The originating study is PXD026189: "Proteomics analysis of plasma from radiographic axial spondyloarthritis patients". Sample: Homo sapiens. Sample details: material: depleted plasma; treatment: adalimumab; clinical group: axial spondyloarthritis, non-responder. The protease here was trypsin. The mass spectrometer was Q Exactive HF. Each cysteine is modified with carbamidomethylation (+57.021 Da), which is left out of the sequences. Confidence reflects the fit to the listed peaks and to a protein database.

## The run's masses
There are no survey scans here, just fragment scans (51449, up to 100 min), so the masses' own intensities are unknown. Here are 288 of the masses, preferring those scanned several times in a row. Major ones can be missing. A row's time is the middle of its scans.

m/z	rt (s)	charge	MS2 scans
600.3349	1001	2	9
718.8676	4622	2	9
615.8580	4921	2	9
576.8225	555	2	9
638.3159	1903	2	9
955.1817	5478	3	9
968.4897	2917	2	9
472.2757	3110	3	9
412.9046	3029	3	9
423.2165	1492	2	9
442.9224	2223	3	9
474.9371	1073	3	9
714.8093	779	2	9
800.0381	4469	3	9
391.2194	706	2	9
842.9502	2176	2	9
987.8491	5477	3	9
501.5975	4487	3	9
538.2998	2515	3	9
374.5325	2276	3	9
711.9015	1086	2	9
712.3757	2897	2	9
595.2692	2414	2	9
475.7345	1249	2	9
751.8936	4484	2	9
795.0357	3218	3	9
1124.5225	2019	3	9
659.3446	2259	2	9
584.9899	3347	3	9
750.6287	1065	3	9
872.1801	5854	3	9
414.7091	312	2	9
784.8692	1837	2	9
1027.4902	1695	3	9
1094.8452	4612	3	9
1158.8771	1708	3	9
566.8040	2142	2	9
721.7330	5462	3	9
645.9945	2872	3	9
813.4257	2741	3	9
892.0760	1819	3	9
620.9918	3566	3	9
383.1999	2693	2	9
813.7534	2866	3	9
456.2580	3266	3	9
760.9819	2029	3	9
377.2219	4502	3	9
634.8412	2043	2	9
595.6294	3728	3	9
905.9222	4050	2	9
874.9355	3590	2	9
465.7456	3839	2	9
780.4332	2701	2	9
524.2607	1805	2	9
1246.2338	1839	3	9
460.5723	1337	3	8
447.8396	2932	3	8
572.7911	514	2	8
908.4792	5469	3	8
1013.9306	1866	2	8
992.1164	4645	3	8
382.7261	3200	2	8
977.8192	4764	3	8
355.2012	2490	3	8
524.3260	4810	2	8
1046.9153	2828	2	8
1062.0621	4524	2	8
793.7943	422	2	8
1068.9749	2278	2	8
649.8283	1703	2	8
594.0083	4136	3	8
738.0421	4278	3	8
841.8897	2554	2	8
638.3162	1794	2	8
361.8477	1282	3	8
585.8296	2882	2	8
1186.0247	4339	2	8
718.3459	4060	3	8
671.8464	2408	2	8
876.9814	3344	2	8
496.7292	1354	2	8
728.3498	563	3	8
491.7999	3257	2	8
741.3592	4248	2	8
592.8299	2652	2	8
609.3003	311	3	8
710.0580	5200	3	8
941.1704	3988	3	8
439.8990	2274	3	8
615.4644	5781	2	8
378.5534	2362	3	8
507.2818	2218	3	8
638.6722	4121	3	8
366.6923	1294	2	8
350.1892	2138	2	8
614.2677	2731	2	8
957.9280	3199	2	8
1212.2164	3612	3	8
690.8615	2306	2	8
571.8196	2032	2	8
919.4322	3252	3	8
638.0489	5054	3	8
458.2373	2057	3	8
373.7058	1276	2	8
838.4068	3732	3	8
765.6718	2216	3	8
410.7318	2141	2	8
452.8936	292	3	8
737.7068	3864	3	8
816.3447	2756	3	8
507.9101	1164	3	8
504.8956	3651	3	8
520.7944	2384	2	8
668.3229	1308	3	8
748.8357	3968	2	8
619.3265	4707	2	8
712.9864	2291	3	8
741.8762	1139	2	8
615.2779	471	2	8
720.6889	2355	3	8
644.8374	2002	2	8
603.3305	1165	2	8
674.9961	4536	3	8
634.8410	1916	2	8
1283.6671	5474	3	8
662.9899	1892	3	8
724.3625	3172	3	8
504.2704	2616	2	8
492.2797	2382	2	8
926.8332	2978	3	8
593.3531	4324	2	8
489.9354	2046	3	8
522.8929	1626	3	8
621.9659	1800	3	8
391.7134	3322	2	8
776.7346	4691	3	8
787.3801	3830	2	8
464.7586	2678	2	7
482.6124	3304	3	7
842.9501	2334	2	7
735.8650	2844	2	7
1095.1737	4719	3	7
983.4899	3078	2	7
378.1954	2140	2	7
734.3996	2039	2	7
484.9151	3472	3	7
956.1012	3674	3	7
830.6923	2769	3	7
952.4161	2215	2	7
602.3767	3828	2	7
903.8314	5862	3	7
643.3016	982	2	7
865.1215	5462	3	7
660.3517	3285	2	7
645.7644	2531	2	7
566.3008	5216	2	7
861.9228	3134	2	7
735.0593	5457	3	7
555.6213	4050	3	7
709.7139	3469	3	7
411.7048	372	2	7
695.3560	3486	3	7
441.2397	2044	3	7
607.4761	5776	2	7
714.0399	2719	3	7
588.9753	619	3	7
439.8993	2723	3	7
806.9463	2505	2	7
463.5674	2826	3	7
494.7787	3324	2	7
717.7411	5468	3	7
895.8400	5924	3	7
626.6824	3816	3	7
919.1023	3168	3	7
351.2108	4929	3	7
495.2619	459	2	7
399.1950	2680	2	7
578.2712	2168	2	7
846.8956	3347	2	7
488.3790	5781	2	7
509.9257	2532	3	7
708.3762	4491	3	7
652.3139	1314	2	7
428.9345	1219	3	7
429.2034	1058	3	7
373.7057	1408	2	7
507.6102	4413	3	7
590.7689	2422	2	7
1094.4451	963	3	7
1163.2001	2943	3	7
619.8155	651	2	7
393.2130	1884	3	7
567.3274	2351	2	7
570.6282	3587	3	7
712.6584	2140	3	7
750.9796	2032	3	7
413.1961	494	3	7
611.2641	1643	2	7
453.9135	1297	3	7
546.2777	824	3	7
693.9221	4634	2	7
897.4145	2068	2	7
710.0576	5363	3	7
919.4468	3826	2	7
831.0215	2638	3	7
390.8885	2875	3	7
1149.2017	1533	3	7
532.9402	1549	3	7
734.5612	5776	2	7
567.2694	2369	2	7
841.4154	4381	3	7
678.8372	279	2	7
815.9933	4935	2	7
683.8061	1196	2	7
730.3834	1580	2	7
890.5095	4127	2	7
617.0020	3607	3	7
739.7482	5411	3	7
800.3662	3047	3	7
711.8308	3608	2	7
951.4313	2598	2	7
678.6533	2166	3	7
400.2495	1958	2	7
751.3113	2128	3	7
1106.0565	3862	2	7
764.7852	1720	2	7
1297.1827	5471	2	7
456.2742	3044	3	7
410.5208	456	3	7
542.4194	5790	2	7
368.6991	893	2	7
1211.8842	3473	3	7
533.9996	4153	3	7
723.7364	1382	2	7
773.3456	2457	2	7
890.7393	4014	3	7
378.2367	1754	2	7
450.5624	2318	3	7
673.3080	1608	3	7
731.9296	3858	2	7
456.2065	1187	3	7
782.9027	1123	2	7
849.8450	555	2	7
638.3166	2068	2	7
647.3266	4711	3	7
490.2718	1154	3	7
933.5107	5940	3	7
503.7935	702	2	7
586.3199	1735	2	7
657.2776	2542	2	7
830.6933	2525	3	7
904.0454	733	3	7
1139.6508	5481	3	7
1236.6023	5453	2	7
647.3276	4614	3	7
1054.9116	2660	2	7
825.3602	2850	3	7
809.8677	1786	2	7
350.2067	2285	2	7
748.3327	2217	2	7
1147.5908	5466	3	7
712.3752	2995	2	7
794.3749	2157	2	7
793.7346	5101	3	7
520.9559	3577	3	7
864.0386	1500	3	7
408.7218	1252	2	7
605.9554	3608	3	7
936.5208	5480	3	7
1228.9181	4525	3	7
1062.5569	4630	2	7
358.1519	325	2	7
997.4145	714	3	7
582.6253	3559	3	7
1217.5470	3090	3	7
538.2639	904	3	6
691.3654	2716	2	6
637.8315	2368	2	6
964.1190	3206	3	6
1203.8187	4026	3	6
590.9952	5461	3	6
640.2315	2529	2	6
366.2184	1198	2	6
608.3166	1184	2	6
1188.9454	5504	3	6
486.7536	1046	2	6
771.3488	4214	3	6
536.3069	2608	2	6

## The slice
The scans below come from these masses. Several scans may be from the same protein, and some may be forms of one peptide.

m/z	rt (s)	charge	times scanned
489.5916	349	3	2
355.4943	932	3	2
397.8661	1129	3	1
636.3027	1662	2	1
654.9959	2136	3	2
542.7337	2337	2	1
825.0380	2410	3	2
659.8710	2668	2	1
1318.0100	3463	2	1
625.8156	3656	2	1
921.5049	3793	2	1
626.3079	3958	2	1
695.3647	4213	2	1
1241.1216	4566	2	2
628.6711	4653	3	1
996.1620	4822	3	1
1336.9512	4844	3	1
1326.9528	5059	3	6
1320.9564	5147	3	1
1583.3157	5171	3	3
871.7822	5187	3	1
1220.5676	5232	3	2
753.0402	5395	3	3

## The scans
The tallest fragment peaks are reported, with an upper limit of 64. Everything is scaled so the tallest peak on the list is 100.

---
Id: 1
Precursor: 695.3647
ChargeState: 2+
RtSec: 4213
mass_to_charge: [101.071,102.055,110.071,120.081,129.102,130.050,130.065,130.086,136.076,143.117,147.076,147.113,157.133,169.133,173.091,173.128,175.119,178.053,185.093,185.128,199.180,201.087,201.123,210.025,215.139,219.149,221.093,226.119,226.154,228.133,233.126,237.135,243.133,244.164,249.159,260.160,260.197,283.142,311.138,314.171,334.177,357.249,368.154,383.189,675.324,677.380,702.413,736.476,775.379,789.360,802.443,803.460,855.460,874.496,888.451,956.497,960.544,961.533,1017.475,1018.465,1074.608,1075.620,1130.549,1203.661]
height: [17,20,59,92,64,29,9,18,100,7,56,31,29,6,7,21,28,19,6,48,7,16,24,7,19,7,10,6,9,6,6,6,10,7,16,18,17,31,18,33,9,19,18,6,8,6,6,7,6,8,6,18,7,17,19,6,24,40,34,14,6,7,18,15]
Sequence: VHQYFNVELIQ, 0.99
Marked peaks: {"147.08": "y1+", "260.16": "y2+", "237.14": "b2+", "675.32": "b5+", "789.36": "b6+", "1017.48": "b8+", "1130.55": "b9+", "130.05": "y1-NH3+", "243.13": "y2-NH3+", "101.07": "imm. Q", "102.06": "imm. E", "110.07": "imm. H", "120.08": "imm. F", "136.08": "imm. Y"}

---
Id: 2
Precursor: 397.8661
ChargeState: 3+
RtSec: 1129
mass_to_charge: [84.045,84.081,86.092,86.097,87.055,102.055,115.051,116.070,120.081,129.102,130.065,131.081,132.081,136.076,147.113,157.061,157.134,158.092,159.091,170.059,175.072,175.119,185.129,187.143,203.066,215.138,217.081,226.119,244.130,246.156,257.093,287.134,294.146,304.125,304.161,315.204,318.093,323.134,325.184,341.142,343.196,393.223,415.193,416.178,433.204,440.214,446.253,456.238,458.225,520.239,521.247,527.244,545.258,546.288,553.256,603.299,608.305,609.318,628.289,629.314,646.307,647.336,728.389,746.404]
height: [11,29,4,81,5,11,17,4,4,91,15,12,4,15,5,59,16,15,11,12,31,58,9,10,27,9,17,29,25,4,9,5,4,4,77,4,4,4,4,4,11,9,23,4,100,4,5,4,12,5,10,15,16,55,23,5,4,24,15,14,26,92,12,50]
Sequence: SDDKVTLEER, 0.99
Marked peaks: {"175.12": "y1+", "304.16": "y2+", "433.20": "y3+", "546.29": "y4+", "647.34": "y5+", "746.40": "y6+", "203.07": "b2+", "318.09": "b3+", "545.26": "b5+", "646.31": "b6+", "158.09": "y1-NH3+", "287.13": "y2-NH3+", "415.19": "y3-H2O+", "416.18": "y3-NH3+", "728.39": "y6-H2O+", "527.24": "b5-H2O+", "628.29": "b6-H2O+", "175.07": "a2+", "187.14": "internal TL-CO", "215.14": "internal TL", "244.13": "internal DK", "343.20": "internal DKV", "458.23": "internal DDKV", "84.05": "imm. E-H2O", "84.08": "imm. K-NH3", "86.10": "imm. L/I", "102.06": "imm. E"}

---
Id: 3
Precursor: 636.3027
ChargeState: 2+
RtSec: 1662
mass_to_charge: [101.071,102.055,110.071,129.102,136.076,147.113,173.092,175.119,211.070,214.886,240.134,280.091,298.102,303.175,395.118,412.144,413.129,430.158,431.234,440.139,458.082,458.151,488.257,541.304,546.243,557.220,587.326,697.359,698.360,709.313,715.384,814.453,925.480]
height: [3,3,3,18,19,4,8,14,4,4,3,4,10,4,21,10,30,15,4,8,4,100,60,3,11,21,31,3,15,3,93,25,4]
Sequence: SGSDE[Dehydrated]VQVGQQR, 0.30; or SGSD[Dehydrated]EVQVGQQR, 0.25; or SGS[Dehydrated]DEVQVGQQR, 0.15; or S[Dehydrated]GSDEVQVGQQR, 0.15
Marked peaks under the best match: {"175.12": "y1+", "303.18": "y2+", "431.23": "y3+", "488.26": "y4+", "587.33": "y5+", "715.38": "y6+", "814.45": "y7+", "925.48": "y8+", "458.15": "b5+", "557.22": "b6+", "698.36": "y6-NH3+", "440.14": "b5-H2O+", "430.16": "a5+", "101.07": "imm. Q"}

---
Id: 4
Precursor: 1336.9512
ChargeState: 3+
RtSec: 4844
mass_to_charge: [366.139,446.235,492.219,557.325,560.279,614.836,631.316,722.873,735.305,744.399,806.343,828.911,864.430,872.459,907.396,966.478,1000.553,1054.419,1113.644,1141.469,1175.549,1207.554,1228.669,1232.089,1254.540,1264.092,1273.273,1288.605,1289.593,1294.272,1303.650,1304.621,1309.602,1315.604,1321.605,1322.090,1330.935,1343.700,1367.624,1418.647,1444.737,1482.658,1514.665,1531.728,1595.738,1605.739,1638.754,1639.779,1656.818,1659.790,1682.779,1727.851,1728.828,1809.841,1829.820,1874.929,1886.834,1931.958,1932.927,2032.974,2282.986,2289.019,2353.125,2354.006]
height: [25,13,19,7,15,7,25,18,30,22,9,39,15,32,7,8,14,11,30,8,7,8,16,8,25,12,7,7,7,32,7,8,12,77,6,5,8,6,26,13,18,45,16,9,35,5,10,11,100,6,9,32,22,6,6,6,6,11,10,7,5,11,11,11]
Sequence: YRGDQDATM[Oxidation]SILDISMM[Dioxidation]TGFAPDTDDLKQLANGVDR, 0.50; or YRGDQDATM[Oxidation]SILDISM[Dioxidation]MTGFAPDTDDLKQLANGVDR, 0.35
Marked peaks under the best match: {"446.24": "y4+", "560.28": "y5+", "631.32": "y6+", "744.40": "y7+", "872.46": "y8+", "1000.55": "y9+", "1113.64": "y10+", "557.33": "y10++", "1228.67": "y11+", "614.84": "y11++", "1343.70": "y12+", "1444.74": "y13+", "722.87": "y13++", "1656.82": "y15+", "828.91": "y15++", "1727.85": "y16+", "864.43": "y16++", "1874.93": "y17+", "1931.96": "y18+", "966.48": "y18++", "1207.55": "y22++", "1264.09": "y23++", "1321.61": "y24++", "492.22": "b4+", "735.31": "b6+", "806.34": "b7+", "907.40": "b8+", "1054.42": "b9+", "1254.54": "b11+", "1367.62": "b12+", "1482.66": "b13+", "1595.74": "b14+", "1682.78": "b15+", "1639.78": "y15-NH3+", "1418.65": "b13-CH4SO+", "2289.02": "b21-CH4SO+", "1330.94": "prec-H2O+++"}

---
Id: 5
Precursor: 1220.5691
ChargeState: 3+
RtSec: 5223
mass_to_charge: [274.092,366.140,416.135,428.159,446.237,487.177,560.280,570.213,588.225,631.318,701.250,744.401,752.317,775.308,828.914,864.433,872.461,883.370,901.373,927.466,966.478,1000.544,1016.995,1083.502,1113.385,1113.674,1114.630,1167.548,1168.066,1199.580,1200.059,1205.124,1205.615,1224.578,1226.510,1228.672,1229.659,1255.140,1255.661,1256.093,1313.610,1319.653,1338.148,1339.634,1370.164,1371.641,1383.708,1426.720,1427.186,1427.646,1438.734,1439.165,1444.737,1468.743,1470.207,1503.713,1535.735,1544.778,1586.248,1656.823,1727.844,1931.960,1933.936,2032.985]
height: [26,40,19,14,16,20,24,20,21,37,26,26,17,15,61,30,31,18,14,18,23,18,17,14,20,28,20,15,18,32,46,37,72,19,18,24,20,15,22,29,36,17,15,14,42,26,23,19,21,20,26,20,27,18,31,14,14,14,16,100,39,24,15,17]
Sequence: GDQDATMSILDISM[Oxidation]MTGFAPDTDDLKQLANGVDR selected as M+2, 0.65; or GDQDATMSILDISMM[Oxidation]TGFAPDTDDLKQLANGVDR selected as M+2, 0.35
Marked peaks under the best match: {"446.24": "y4+", "560.28": "y5+", "631.32": "y6+", "744.40": "y7+", "872.46": "y8+", "1000.54": "y9+", "1228.67": "y11+", "1444.74": "y13+", "1656.82": "y15+", "828.91": "y15++", "1727.84": "y16+", "864.43": "y16++", "1931.96": "y18+", "966.48": "y18++", "2032.99": "y19+", "1017.00": "y19++", "1256.09": "y23++", "1313.61": "y24++", "1370.16": "y25++", "1426.72": "y26++", "1470.21": "y27++", "1535.74": "y28++", "1586.25": "y29++", "416.14": "b4+", "487.18": "b5+", "588.23": "b6+", "1338.15": "y25-CH4SO++", "570.21": "b6-H2O+", "701.25": "b7-H2O+", "901.37": "b9-H2O+"}

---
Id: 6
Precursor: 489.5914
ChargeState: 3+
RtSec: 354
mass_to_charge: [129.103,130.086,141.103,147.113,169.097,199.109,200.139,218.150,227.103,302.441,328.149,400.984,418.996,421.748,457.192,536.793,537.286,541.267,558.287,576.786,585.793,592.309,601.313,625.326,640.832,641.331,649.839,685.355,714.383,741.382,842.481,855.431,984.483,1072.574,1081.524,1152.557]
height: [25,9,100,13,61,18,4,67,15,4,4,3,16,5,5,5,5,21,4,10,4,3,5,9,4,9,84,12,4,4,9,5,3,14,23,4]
Sequence: PAPETEKRPQDAK, 0.99
Marked peaks: {"147.11": "y1+", "218.15": "y2+", "558.29": "y5+", "714.38": "y6+", "842.48": "y7+", "421.75": "y7++", "1072.57": "y9+", "536.79": "y9++", "601.31": "y10++", "649.84": "y11++", "685.36": "y12++", "169.10": "b2+", "129.10": "y1-H2O+", "130.09": "y1-NH3+", "200.14": "y2-H2O+", "541.27": "y5-NH3+", "592.31": "y10-H2O++", "640.83": "y11-H2O++", "641.33": "y11-NH3++", "141.10": "a2+", "199.11": "internal PE-CO", "227.10": "internal PE", "328.15": "internal PET", "457.19": "internal PETE"}

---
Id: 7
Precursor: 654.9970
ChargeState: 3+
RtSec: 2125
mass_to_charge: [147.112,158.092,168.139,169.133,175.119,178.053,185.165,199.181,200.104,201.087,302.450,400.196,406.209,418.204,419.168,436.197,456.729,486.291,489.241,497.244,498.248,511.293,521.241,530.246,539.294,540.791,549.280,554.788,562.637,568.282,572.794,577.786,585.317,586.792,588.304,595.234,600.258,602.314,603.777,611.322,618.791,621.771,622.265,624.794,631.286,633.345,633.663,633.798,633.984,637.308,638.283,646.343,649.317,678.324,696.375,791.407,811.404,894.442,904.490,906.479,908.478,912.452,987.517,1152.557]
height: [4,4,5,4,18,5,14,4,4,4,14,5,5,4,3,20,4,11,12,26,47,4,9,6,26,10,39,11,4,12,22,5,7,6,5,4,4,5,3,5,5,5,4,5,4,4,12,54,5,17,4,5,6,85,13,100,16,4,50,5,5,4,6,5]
Sequence: RPQDAKN[Deamidated]TM[Oxidation]ILEICTR, 0.99
Marked peaks: {"175.12": "y1+", "436.20": "y3+", "549.28": "y4+", "678.32": "y5+", "791.41": "y6+", "904.49": "y7+", "497.24": "b4+", "568.28": "b5+", "696.38": "b6+", "811.40": "b7+", "406.21": "b7++", "912.45": "b8+", "456.73": "b8++", "530.25": "b9++", "586.79": "b10++", "158.09": "y1-NH3+", "419.17": "y3-NH3+", "894.44": "b8-H2O+", "521.24": "b9-H2O++", "577.79": "b10-H2O++", "633.66": "prec-CH4SO+++", "649.32": "prec-NH3+++"}

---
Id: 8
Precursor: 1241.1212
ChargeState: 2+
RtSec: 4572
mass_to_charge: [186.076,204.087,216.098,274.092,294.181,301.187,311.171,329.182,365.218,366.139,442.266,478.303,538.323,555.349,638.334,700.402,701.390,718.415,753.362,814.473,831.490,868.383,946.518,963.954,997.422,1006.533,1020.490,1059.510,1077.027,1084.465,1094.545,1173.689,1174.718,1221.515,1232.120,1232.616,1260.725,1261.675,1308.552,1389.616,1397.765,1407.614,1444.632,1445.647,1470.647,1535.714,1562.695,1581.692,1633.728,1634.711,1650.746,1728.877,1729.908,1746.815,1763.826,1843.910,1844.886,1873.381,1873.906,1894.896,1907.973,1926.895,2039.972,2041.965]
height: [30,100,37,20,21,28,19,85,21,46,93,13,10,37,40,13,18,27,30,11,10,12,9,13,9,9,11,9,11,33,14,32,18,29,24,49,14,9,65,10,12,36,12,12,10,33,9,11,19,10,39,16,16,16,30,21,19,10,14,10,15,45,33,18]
Sequence: NTLIIYLDKVSHSEDDCLAFK, 0.99
Marked peaks: {"294.18": "y2+", "365.22": "y3+", "478.30": "y4+", "638.33": "y5+", "753.36": "y6+", "868.38": "y7+", "997.42": "y8+", "1084.47": "y9+", "1221.52": "y10+", "1308.55": "y11+", "1407.61": "y12+", "1535.71": "y13+", "1650.75": "y14+", "1763.83": "y15+", "1926.90": "y16+", "963.95": "y16++", "2039.97": "y17+", "1020.49": "y17++", "1077.03": "y18++", "216.10": "b2+", "329.18": "b3+", "442.27": "b4+", "555.35": "b5+", "718.42": "b6+", "831.49": "b7+", "946.52": "b8+", "1173.69": "b10+", "1260.73": "b11+", "1397.77": "b12+", "1728.88": "b15+", "1843.91": "b16+", "1094.55": "b19++", "1389.62": "y12-H2O+", "1633.73": "y14-NH3+", "1746.82": "y15-NH3+", "311.17": "b3-H2O+", "538.32": "b5-NH3+", "700.40": "b6-H2O+", "701.39": "b6-NH3+", "814.47": "b7-NH3+", "301.19": "a3+", "1232.12": "prec-H2O++", "1232.62": "prec-NH3++"}

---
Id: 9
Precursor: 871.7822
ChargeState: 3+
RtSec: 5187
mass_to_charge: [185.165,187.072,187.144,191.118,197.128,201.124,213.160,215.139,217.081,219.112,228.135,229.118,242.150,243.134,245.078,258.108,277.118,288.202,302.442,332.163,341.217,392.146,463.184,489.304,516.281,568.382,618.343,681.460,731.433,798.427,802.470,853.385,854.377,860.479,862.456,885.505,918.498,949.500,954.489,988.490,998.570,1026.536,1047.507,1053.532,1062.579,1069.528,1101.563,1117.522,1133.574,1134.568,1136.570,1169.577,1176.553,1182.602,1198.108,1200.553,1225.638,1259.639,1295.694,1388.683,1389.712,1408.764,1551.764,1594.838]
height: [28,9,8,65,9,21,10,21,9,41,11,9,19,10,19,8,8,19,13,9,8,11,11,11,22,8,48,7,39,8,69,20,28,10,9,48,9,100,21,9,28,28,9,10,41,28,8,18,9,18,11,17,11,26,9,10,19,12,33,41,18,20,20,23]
Sequence: LVKVQLSNDFDEYIM[Oxidation]AIEQTIK, 0.90
Marked peaks: {"489.30": "y4+", "618.34": "y5+", "731.43": "y6+", "802.47": "y7+", "949.50": "y8+", "1062.58": "y9+", "1225.64": "y10+", "213.16": "b2+", "568.38": "b5+", "681.46": "b6+", "1259.64": "b11+", "1388.68": "b12+", "1551.76": "b13+", "885.51": "y8-CH4SO+", "185.17": "a2+", "332.16": "internal IM[Oxidation]A", "341.22": "internal VQL", "392.15": "internal FDE"}

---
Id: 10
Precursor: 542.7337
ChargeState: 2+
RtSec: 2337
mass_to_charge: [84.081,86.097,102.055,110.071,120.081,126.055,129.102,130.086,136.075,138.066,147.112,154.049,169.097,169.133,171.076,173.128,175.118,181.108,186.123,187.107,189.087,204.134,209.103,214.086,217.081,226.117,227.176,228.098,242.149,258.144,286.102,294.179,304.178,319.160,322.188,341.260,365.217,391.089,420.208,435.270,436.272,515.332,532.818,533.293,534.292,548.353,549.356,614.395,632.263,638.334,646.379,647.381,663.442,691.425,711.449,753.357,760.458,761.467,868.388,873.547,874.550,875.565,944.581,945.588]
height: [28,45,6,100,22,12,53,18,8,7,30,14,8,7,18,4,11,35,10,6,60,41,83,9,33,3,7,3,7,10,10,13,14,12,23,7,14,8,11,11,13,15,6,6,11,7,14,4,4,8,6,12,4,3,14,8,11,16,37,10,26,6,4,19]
Against scan 8, this peptide measures about 1396.77 Da lighter. The peaks in common include that scan's y2+, y3+, y5+, y6+ and y7+.
Sequence: SEDDCLAFK, 0.99
Marked peaks: {"147.11": "y1+", "294.18": "y2+", "365.22": "y3+", "638.33": "y5+", "753.36": "y6+", "868.39": "y7+", "217.08": "b2+", "129.10": "y1-H2O+", "130.09": "y1-NH3+", "189.09": "a2+", "391.09": "internal DDC", "84.08": "imm. K-NH3", "86.10": "imm. L/I", "102.06": "imm. E", "120.08": "imm. F"}

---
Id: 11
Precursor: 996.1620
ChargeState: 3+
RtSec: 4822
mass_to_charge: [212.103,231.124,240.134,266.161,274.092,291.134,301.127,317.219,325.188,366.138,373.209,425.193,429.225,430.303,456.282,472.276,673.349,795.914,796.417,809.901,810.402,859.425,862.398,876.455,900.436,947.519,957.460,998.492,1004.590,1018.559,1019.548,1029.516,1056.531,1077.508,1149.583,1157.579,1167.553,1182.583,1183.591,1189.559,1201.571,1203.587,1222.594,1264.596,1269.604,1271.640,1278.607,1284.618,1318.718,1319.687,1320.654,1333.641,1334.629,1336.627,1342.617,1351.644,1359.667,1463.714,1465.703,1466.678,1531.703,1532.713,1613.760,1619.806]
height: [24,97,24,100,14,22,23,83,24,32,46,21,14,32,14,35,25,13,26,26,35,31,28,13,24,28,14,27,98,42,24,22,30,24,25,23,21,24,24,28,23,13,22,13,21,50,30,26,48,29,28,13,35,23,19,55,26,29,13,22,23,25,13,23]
Sequence: no peptide assigned

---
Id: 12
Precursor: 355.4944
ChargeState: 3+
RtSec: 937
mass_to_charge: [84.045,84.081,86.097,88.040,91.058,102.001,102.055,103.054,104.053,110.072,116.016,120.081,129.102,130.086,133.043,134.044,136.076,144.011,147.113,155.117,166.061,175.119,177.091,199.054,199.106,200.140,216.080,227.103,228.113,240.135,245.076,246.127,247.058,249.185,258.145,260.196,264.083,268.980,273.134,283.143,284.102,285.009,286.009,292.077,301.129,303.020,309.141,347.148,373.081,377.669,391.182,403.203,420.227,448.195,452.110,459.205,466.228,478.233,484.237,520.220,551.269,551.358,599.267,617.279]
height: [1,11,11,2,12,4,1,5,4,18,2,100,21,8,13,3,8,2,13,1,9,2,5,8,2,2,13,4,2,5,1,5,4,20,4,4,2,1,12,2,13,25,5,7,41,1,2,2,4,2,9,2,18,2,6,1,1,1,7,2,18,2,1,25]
Sequence: FYHPEKED, 0.90
Marked peaks: {"134.04": "y1+", "391.18": "y3+", "520.22": "y4+", "617.28": "y5+", "309.14": "y5++", "377.67": "y6++", "459.21": "y7++", "448.20": "b3+", "273.13": "b4++", "466.23": "b7++", "245.08": "y2-H2O+", "599.27": "y5-H2O+", "283.14": "a2+", "484.24": "internal PEKE", "84.05": "imm. E-H2O", "84.08": "imm. K-NH3", "88.04": "imm. D", "102.06": "imm. E", "110.07": "imm. H", "120.08": "imm. F", "136.08": "imm. Y"}

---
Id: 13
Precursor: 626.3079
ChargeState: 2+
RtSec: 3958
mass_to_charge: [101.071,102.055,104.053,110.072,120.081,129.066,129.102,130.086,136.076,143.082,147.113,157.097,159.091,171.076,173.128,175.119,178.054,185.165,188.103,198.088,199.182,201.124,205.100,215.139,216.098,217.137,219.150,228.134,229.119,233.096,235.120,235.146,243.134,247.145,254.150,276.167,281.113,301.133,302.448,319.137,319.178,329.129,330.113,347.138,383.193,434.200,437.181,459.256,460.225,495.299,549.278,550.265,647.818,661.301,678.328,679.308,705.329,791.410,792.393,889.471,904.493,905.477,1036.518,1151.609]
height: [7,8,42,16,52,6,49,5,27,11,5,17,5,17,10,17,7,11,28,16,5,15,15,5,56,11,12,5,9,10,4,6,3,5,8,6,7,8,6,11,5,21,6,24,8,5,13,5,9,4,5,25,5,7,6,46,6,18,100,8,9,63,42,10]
Sequence: no confident match

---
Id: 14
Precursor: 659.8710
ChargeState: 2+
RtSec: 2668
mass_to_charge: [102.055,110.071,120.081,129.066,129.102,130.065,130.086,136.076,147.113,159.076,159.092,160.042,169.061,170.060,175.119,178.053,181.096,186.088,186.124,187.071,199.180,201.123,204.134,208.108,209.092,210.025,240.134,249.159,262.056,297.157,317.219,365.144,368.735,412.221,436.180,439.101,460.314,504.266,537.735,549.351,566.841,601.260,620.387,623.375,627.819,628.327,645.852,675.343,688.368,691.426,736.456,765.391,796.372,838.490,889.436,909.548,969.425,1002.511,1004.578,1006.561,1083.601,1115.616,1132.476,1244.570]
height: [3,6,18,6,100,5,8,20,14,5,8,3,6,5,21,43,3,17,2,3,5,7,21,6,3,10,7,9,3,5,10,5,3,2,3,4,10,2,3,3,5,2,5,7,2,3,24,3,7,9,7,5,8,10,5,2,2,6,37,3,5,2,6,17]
Sequence: GEKPNLSYIIGK, 0.99
Marked peaks: {"147.11": "y1+", "204.13": "y2+", "317.22": "y3+", "1004.58": "y9+", "566.84": "y10++", "187.07": "b2+", "412.22": "b4+", "889.44": "b8+", "1115.62": "b10+", "129.10": "y1-H2O+", "130.09": "y1-NH3+", "186.12": "y2-H2O+", "169.06": "b2-H2O+", "297.16": "b3-H2O+", "159.08": "a2+", "688.37": "internal PNLSYI", "102.06": "imm. E", "136.08": "imm. Y"}

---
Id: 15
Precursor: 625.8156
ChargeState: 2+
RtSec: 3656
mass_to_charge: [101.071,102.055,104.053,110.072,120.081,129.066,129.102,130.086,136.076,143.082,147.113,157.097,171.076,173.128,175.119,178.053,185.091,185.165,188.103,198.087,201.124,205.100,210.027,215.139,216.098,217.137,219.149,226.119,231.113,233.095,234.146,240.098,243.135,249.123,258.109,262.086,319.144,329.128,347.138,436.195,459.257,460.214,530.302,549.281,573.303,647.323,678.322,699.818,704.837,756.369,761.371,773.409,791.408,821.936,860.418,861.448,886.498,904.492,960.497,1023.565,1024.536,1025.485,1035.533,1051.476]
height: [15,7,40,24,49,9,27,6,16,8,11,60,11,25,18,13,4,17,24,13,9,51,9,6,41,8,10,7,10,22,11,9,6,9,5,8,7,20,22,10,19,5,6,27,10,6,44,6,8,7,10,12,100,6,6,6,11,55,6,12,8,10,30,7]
Against scan 7, this peptide measures about 712.35 Da lighter. Recurring here: scan 7's y1+, y3+, y4+, y5+, y6+ and y7+.
Sequence: NTMILEICTR, 0.99
Marked peaks: {"175.12": "y1+", "436.20": "y3+", "549.28": "y4+", "678.32": "y5+", "791.41": "y6+", "904.49": "y7+", "1035.53": "y8+", "216.10": "b2+", "347.14": "b3+", "573.30": "b5+", "198.09": "b2-H2O+", "329.13": "b3-H2O+", "188.10": "a2+", "319.14": "a3+", "205.10": "internal TM-CO", "215.14": "internal LE-CO", "233.10": "internal TM", "243.14": "internal LE", "262.09": "internal CT", "102.06": "imm. E", "104.05": "imm. M"}

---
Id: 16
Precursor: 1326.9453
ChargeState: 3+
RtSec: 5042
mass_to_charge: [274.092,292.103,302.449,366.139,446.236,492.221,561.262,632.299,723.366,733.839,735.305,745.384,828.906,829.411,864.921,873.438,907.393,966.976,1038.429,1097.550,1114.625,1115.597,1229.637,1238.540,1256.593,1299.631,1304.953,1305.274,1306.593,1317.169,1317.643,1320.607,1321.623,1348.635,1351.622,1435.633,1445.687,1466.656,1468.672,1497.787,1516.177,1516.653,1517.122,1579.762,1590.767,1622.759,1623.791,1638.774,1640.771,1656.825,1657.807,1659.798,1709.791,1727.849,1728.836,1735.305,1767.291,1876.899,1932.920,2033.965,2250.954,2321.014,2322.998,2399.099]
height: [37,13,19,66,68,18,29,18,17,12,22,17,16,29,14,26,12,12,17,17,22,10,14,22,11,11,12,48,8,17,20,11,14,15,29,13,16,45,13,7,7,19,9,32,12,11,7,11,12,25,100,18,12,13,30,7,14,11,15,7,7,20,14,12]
Sequence: YRGDQDATMSILDISM[Oxidation]MTGFAPDTDDLKQLAN[Deamidated]GVDR selected as M+1, 0.90
Marked peaks: {"446.24": "y4+", "561.26": "y5+", "632.30": "y6+", "745.38": "y7+", "873.44": "y8+", "1114.63": "y10+", "1229.64": "y11+", "723.37": "y13++", "1657.81": "y15+", "829.41": "y15++", "1728.84": "y16+", "864.92": "y16++", "1932.92": "y18+", "966.98": "y18++", "2033.97": "y19+", "2399.10": "y22+", "1256.59": "y23++", "492.22": "b4+", "735.31": "b6+", "907.39": "b8+", "1038.43": "b9+", "1238.54": "b11+", "1351.62": "b12+", "1466.66": "b13+", "733.84": "b13++", "1579.76": "b14+", "2321.01": "b21+", "1640.77": "y15-NH3+", "1735.31": "y32-NH3++", "1305.27": "prec-CH4SO+++", "1320.61": "prec-H2O+++"}

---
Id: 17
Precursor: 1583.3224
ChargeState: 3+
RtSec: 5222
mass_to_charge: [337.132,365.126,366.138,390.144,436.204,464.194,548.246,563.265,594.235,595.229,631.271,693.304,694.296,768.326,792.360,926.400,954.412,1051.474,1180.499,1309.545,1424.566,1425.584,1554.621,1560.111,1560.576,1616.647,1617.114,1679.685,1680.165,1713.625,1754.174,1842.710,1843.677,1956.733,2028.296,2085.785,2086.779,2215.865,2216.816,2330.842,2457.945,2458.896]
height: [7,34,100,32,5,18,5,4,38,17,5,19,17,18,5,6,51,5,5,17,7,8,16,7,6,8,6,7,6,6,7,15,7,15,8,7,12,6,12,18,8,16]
Sequence: no confident match

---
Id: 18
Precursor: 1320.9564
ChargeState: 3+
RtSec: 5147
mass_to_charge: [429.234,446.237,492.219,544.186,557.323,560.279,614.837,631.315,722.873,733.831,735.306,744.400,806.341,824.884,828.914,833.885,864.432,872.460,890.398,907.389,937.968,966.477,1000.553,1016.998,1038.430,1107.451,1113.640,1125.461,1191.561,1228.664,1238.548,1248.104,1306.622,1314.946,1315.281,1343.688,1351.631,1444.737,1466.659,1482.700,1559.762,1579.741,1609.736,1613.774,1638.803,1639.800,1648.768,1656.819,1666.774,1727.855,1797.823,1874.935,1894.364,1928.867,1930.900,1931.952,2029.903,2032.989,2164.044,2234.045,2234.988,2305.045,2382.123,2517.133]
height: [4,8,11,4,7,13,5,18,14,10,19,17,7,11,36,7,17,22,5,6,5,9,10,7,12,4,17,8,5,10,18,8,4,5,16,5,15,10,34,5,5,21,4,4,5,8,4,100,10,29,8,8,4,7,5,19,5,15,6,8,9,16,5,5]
Sequence: YRGDQDATMSILDISMMTGFAPDTDDLKQLANGVDR, 0.99
Marked peaks: {"446.24": "y4+", "560.28": "y5+", "631.32": "y6+", "744.40": "y7+", "872.46": "y8+", "1000.55": "y9+", "1113.64": "y10+", "557.32": "y10++", "1228.66": "y11+", "614.84": "y11++", "1343.69": "y12+", "1444.74": "y13+", "722.87": "y13++", "1559.76": "y14+", "1656.82": "y15+", "828.91": "y15++", "1727.86": "y16+", "864.43": "y16++", "1874.94": "y17+", "937.97": "y17++", "1931.95": "y18+", "966.48": "y18++", "2032.99": "y19+", "1017.00": "y19++", "2164.04": "y20+", "2382.12": "y22+", "1191.56": "y22++", "1248.10": "y23++", "1613.77": "y30++", "492.22": "b4+", "735.31": "b6+", "806.34": "b7+", "907.39": "b8+", "1038.43": "b9+", "1125.46": "b10+", "1238.55": "b11+", "1351.63": "b12+", "1466.66": "b13+", "733.83": "b13++", "1579.74": "b14+", "1666.77": "b15+", "833.89": "b15++", "1797.82": "b16+", "1928.87": "b17+", "2029.90": "b18+", "2305.05": "b21+", "1638.80": "y15-H2O+", "1639.80": "y15-NH3+", "1107.45": "b10-H2O+", "1648.77": "b15-H2O+", "824.88": "b15-H2O++", "890.40": "b16-H2O++", "1314.95": "prec-H2O+++", "1315.28": "prec-NH3+++", "429.23": "internal SILD", "544.19": "internal PDTDD"}

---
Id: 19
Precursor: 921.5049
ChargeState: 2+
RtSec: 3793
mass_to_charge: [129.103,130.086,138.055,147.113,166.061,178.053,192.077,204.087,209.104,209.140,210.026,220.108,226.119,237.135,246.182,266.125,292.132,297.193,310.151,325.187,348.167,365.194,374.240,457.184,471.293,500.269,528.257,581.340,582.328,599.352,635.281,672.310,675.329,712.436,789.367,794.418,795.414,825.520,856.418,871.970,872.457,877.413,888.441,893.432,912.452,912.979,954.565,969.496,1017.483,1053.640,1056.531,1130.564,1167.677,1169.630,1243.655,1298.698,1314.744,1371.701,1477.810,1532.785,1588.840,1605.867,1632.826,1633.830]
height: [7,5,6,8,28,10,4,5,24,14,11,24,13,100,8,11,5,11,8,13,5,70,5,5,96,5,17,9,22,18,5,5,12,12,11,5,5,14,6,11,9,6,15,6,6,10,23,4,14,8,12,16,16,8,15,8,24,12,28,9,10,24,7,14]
Relative to scan 1, the neutral mass is about 452.28 Da heavier. Recurring here: scan 1's b2+, b5+, b6+, b8+ and b9+. Shifted by that mass: scan 1's y1+ to 599.35 (y6+ here), y2+ to 712.44 (y7+ here).
Sequence: VHQYFNVELIQPGAVK, 0.90
Marked peaks: {"147.11": "y1+", "246.18": "y2+", "374.24": "y4+", "471.29": "y5+", "599.35": "y6+", "712.44": "y7+", "825.52": "y8+", "954.57": "y9+", "1053.64": "y10+", "1167.68": "y11+", "1314.74": "y12+", "1477.81": "y13+", "1605.87": "y14+", "871.97": "y15++", "237.14": "b2+", "365.19": "b3+", "528.26": "b4+", "675.33": "b5+", "789.37": "b6+", "888.44": "b7+", "1017.48": "b8+", "1130.56": "b9+", "1243.66": "b10+", "1371.70": "b11+", "129.10": "y1-H2O+", "130.09": "y1-NH3+", "582.33": "y6-NH3+", "1588.84": "y14-NH3+", "348.17": "b3-NH3+", "209.14": "a2+", "912.98": "prec-NH3++", "226.12": "internal QP", "266.13": "internal HQ", "292.13": "internal QY", "325.19": "internal PGAV"}

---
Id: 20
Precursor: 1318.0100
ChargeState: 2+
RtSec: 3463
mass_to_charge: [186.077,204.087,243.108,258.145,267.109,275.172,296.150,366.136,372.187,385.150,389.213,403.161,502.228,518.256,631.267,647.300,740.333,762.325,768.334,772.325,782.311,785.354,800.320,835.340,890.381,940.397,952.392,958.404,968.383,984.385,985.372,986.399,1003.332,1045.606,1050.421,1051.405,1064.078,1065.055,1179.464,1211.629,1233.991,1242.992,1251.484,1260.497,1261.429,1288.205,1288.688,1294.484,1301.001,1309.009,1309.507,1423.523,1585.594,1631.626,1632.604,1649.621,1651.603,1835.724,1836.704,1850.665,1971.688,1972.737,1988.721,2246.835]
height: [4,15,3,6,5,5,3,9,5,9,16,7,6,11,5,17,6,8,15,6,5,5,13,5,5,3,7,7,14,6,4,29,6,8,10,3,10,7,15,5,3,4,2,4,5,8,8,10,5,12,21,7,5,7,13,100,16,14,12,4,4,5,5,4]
Sequence: no peptide assigned

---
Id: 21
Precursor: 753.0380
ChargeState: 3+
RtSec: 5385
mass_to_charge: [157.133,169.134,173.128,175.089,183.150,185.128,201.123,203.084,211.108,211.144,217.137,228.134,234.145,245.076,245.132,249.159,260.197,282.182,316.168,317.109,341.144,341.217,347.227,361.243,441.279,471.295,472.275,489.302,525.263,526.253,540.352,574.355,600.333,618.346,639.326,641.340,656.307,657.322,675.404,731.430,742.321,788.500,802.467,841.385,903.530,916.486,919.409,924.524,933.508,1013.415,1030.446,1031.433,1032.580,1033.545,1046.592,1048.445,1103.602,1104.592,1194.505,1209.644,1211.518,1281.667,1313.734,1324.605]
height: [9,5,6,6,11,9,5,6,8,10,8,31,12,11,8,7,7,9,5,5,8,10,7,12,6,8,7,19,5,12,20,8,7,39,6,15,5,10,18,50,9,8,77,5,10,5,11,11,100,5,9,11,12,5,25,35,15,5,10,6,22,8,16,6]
Against scan 9, this peptide measures about 356.23 Da lighter. Shared peaks include scan 9's y4+, y5+, y6+ and y7+.
Sequence: VQLSNDFDEYIMAIEQTIK, 0.99
Marked peaks: {"260.20": "y2+", "361.24": "y3+", "489.30": "y4+", "618.35": "y5+", "731.43": "y6+", "802.47": "y7+", "933.51": "y8+", "1046.59": "y9+", "1209.64": "y10+", "228.13": "b2+", "341.22": "b3+", "657.32": "b6+", "919.41": "b8+", "1048.45": "b9+", "1211.52": "b10+", "1324.61": "b11+", "471.30": "y4-H2O+", "472.28": "y4-NH3+", "600.33": "y5-H2O+", "916.49": "y8-NH3+", "211.11": "b2-NH3+", "525.26": "b5-NH3+", "1030.45": "b9-H2O+", "1031.43": "b9-NH3+", "1194.51": "b10-NH3+", "157.13": "internal AI-CO", "173.13": "internal LS-CO", "175.09": "internal MA-CO", "185.13": "internal AI", "201.12": "internal LS", "203.08": "internal MA", "217.14": "internal IM-CO", "245.08": "internal DE", "245.13": "internal IM", "316.17": "internal IMA", "317.11": "internal SND"}

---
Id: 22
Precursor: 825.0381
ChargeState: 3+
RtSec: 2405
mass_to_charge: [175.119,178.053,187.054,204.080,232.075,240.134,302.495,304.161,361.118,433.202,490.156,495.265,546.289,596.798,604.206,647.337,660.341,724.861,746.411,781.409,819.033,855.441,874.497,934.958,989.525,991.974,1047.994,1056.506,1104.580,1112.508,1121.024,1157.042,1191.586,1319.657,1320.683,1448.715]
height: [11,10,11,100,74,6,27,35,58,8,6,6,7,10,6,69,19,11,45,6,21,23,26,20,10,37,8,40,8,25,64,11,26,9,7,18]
Sequence: CAEENCFIQ[Deamidated]KSDDKVTLEER selected as M+1, 0.90
Marked peaks: {"175.12": "y1+", "304.16": "y2+", "433.20": "y3+", "546.29": "y4+", "647.34": "y5+", "746.41": "y6+", "874.50": "y7+", "989.53": "y8+", "495.27": "y8++", "1191.59": "y10+", "1319.66": "y11+", "660.34": "y11++", "1448.72": "y12+", "724.86": "y12++", "781.41": "y13++", "934.96": "y15++", "991.97": "y16++", "1056.51": "y17++", "1121.02": "y18++", "232.08": "b2+", "361.12": "b3+", "490.16": "b4+", "604.21": "b5+", "1047.99": "y17-NH3++", "1112.51": "y18-NH3++", "204.08": "a2+", "819.03": "prec-NH3+++"}

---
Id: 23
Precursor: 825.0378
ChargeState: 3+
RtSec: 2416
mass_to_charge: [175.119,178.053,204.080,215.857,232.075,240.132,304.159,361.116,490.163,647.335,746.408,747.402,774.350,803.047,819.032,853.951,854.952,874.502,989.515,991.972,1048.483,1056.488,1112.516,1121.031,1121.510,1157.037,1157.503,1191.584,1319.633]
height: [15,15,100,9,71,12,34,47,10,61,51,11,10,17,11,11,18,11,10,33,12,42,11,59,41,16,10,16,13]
Sequence: CAEENCFIQ[Deamidated]KSDDKVTLEER selected as M+1, 0.50; or CAEEN[Deamidated]CFIQKSDDKVTLEER selected as M+1, 0.40
Marked peaks under the best match: {"175.12": "y1+", "304.16": "y2+", "647.34": "y5+", "746.41": "y6+", "874.50": "y7+", "989.52": "y8+", "1191.58": "y10+", "854.95": "y14++", "991.97": "y16++", "1056.49": "y17++", "1121.03": "y18++", "232.08": "b2+", "361.12": "b3+", "490.16": "b4+", "1112.52": "y18-NH3++", "204.08": "a2+", "819.03": "prec-NH3+++"}

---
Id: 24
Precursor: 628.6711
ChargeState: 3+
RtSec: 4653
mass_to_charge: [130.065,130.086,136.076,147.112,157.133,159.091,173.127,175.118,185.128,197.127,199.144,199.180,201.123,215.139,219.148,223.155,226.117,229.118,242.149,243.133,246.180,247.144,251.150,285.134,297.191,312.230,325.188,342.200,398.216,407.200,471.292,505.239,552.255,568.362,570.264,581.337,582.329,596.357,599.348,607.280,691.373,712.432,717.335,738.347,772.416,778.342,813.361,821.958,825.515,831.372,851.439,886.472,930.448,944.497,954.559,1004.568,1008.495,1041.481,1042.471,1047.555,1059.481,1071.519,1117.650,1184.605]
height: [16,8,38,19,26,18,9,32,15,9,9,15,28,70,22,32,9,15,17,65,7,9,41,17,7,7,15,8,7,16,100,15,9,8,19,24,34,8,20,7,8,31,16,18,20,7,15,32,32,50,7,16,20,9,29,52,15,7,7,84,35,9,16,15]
Relative to scan 19, this peptide measures about 42.00 Da heavier. The peaks in common include that scan's y1+, y2+, y5+, y6+, y7+, y8+ and y9+. Shifted by that mass: that scan's b3+ to 407.20, b4+ to 570.26, b5+ to 717.34, b6+ to 831.37, b7+ to 930.45.
Sequence: [Acetyl]-VHQYFNVELIQPGAVK, 0.85; or something unlisted, 0.15
Marked peaks: {"147.11": "y1+", "246.18": "y2+", "471.29": "y5+", "599.35": "y6+", "712.43": "y7+", "825.52": "y8+", "954.56": "y9+", "407.20": "b3+", "570.26": "b4+", "717.34": "b5+", "831.37": "b6+", "930.45": "b7+", "1059.48": "b8+", "130.09": "y1-NH3+", "582.33": "y6-NH3+", "552.26": "b4-H2O+", "813.36": "b6-H2O+", "1041.48": "b8-H2O+", "1042.47": "b8-NH3+", "251.15": "a2+", "226.12": "internal PGA", "325.19": "internal PGAV", "342.20": "internal VEL", "136.08": "imm. Y"}

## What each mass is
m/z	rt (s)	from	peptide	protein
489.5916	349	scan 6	PAPETEKRPQDAK	C3
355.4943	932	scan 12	FYHPEKED	C3
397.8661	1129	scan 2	SDDKVTLEER	C3
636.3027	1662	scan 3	SGSDE[Dehydrated]VQVGQQR (site uncertain)	C3
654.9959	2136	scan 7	RPQDAKN[Deamidated]TM[Oxidation]ILEICTR	C3
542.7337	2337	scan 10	SEDDCLAFK	C3
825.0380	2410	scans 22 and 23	CAEENCFIQ[Deamidated]KSDDKVTLEER selected as M+1	C3
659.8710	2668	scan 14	GEKPNLSYIIGK	C3
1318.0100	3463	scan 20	no label	-
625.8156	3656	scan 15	NTMILEICTR	C3
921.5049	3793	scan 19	VHQYFNVELIQPGAVK	C3
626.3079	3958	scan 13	no label	-
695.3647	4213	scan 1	VHQYFNVELIQ	C3
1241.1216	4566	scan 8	NTLIIYLDKVSHSEDDCLAFK	C3
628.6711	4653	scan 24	[Acetyl]-VHQYFNVELIQPGAVK	C3
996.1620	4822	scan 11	no label	-
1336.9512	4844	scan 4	YRGDQDATM[Oxidation]SILDISMM[Dioxidation]TGFAPDTDDLKQLANGVDR (site uncertain)	C3
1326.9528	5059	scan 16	YRGDQDATMSILDISM[Oxidation]MTGFAPDTDDLKQLAN[Deamidated]GVDR selected as M+1	C3
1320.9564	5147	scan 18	YRGDQDATMSILDISMMTGFAPDTDDLKQLANGVDR	C3
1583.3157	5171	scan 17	no label	-
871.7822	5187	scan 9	LVKVQLSNDFDEYIM[Oxidation]AIEQTIK	C3
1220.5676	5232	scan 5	GDQDATMSILDISM[Oxidation]MTGFAPDTDDLKQLANGVDR selected as M+2 (site uncertain)	C3
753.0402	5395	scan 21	VQLSNDFDEYIMAIEQTIK	C3

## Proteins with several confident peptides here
- Scans 1, 2, 3, 4, 5, 6, 7, 8, 9, 10, 12, 14, 15, 16, 18, 19, 21, 22, 23 and 24: 16 peptides of Complement C3 (C3, P01024). These scans cover residues 1369-1427, 1442-1478, 1492-1499, 1513-1532, 1549-1582 and 1613-1624 of its 1663 residues.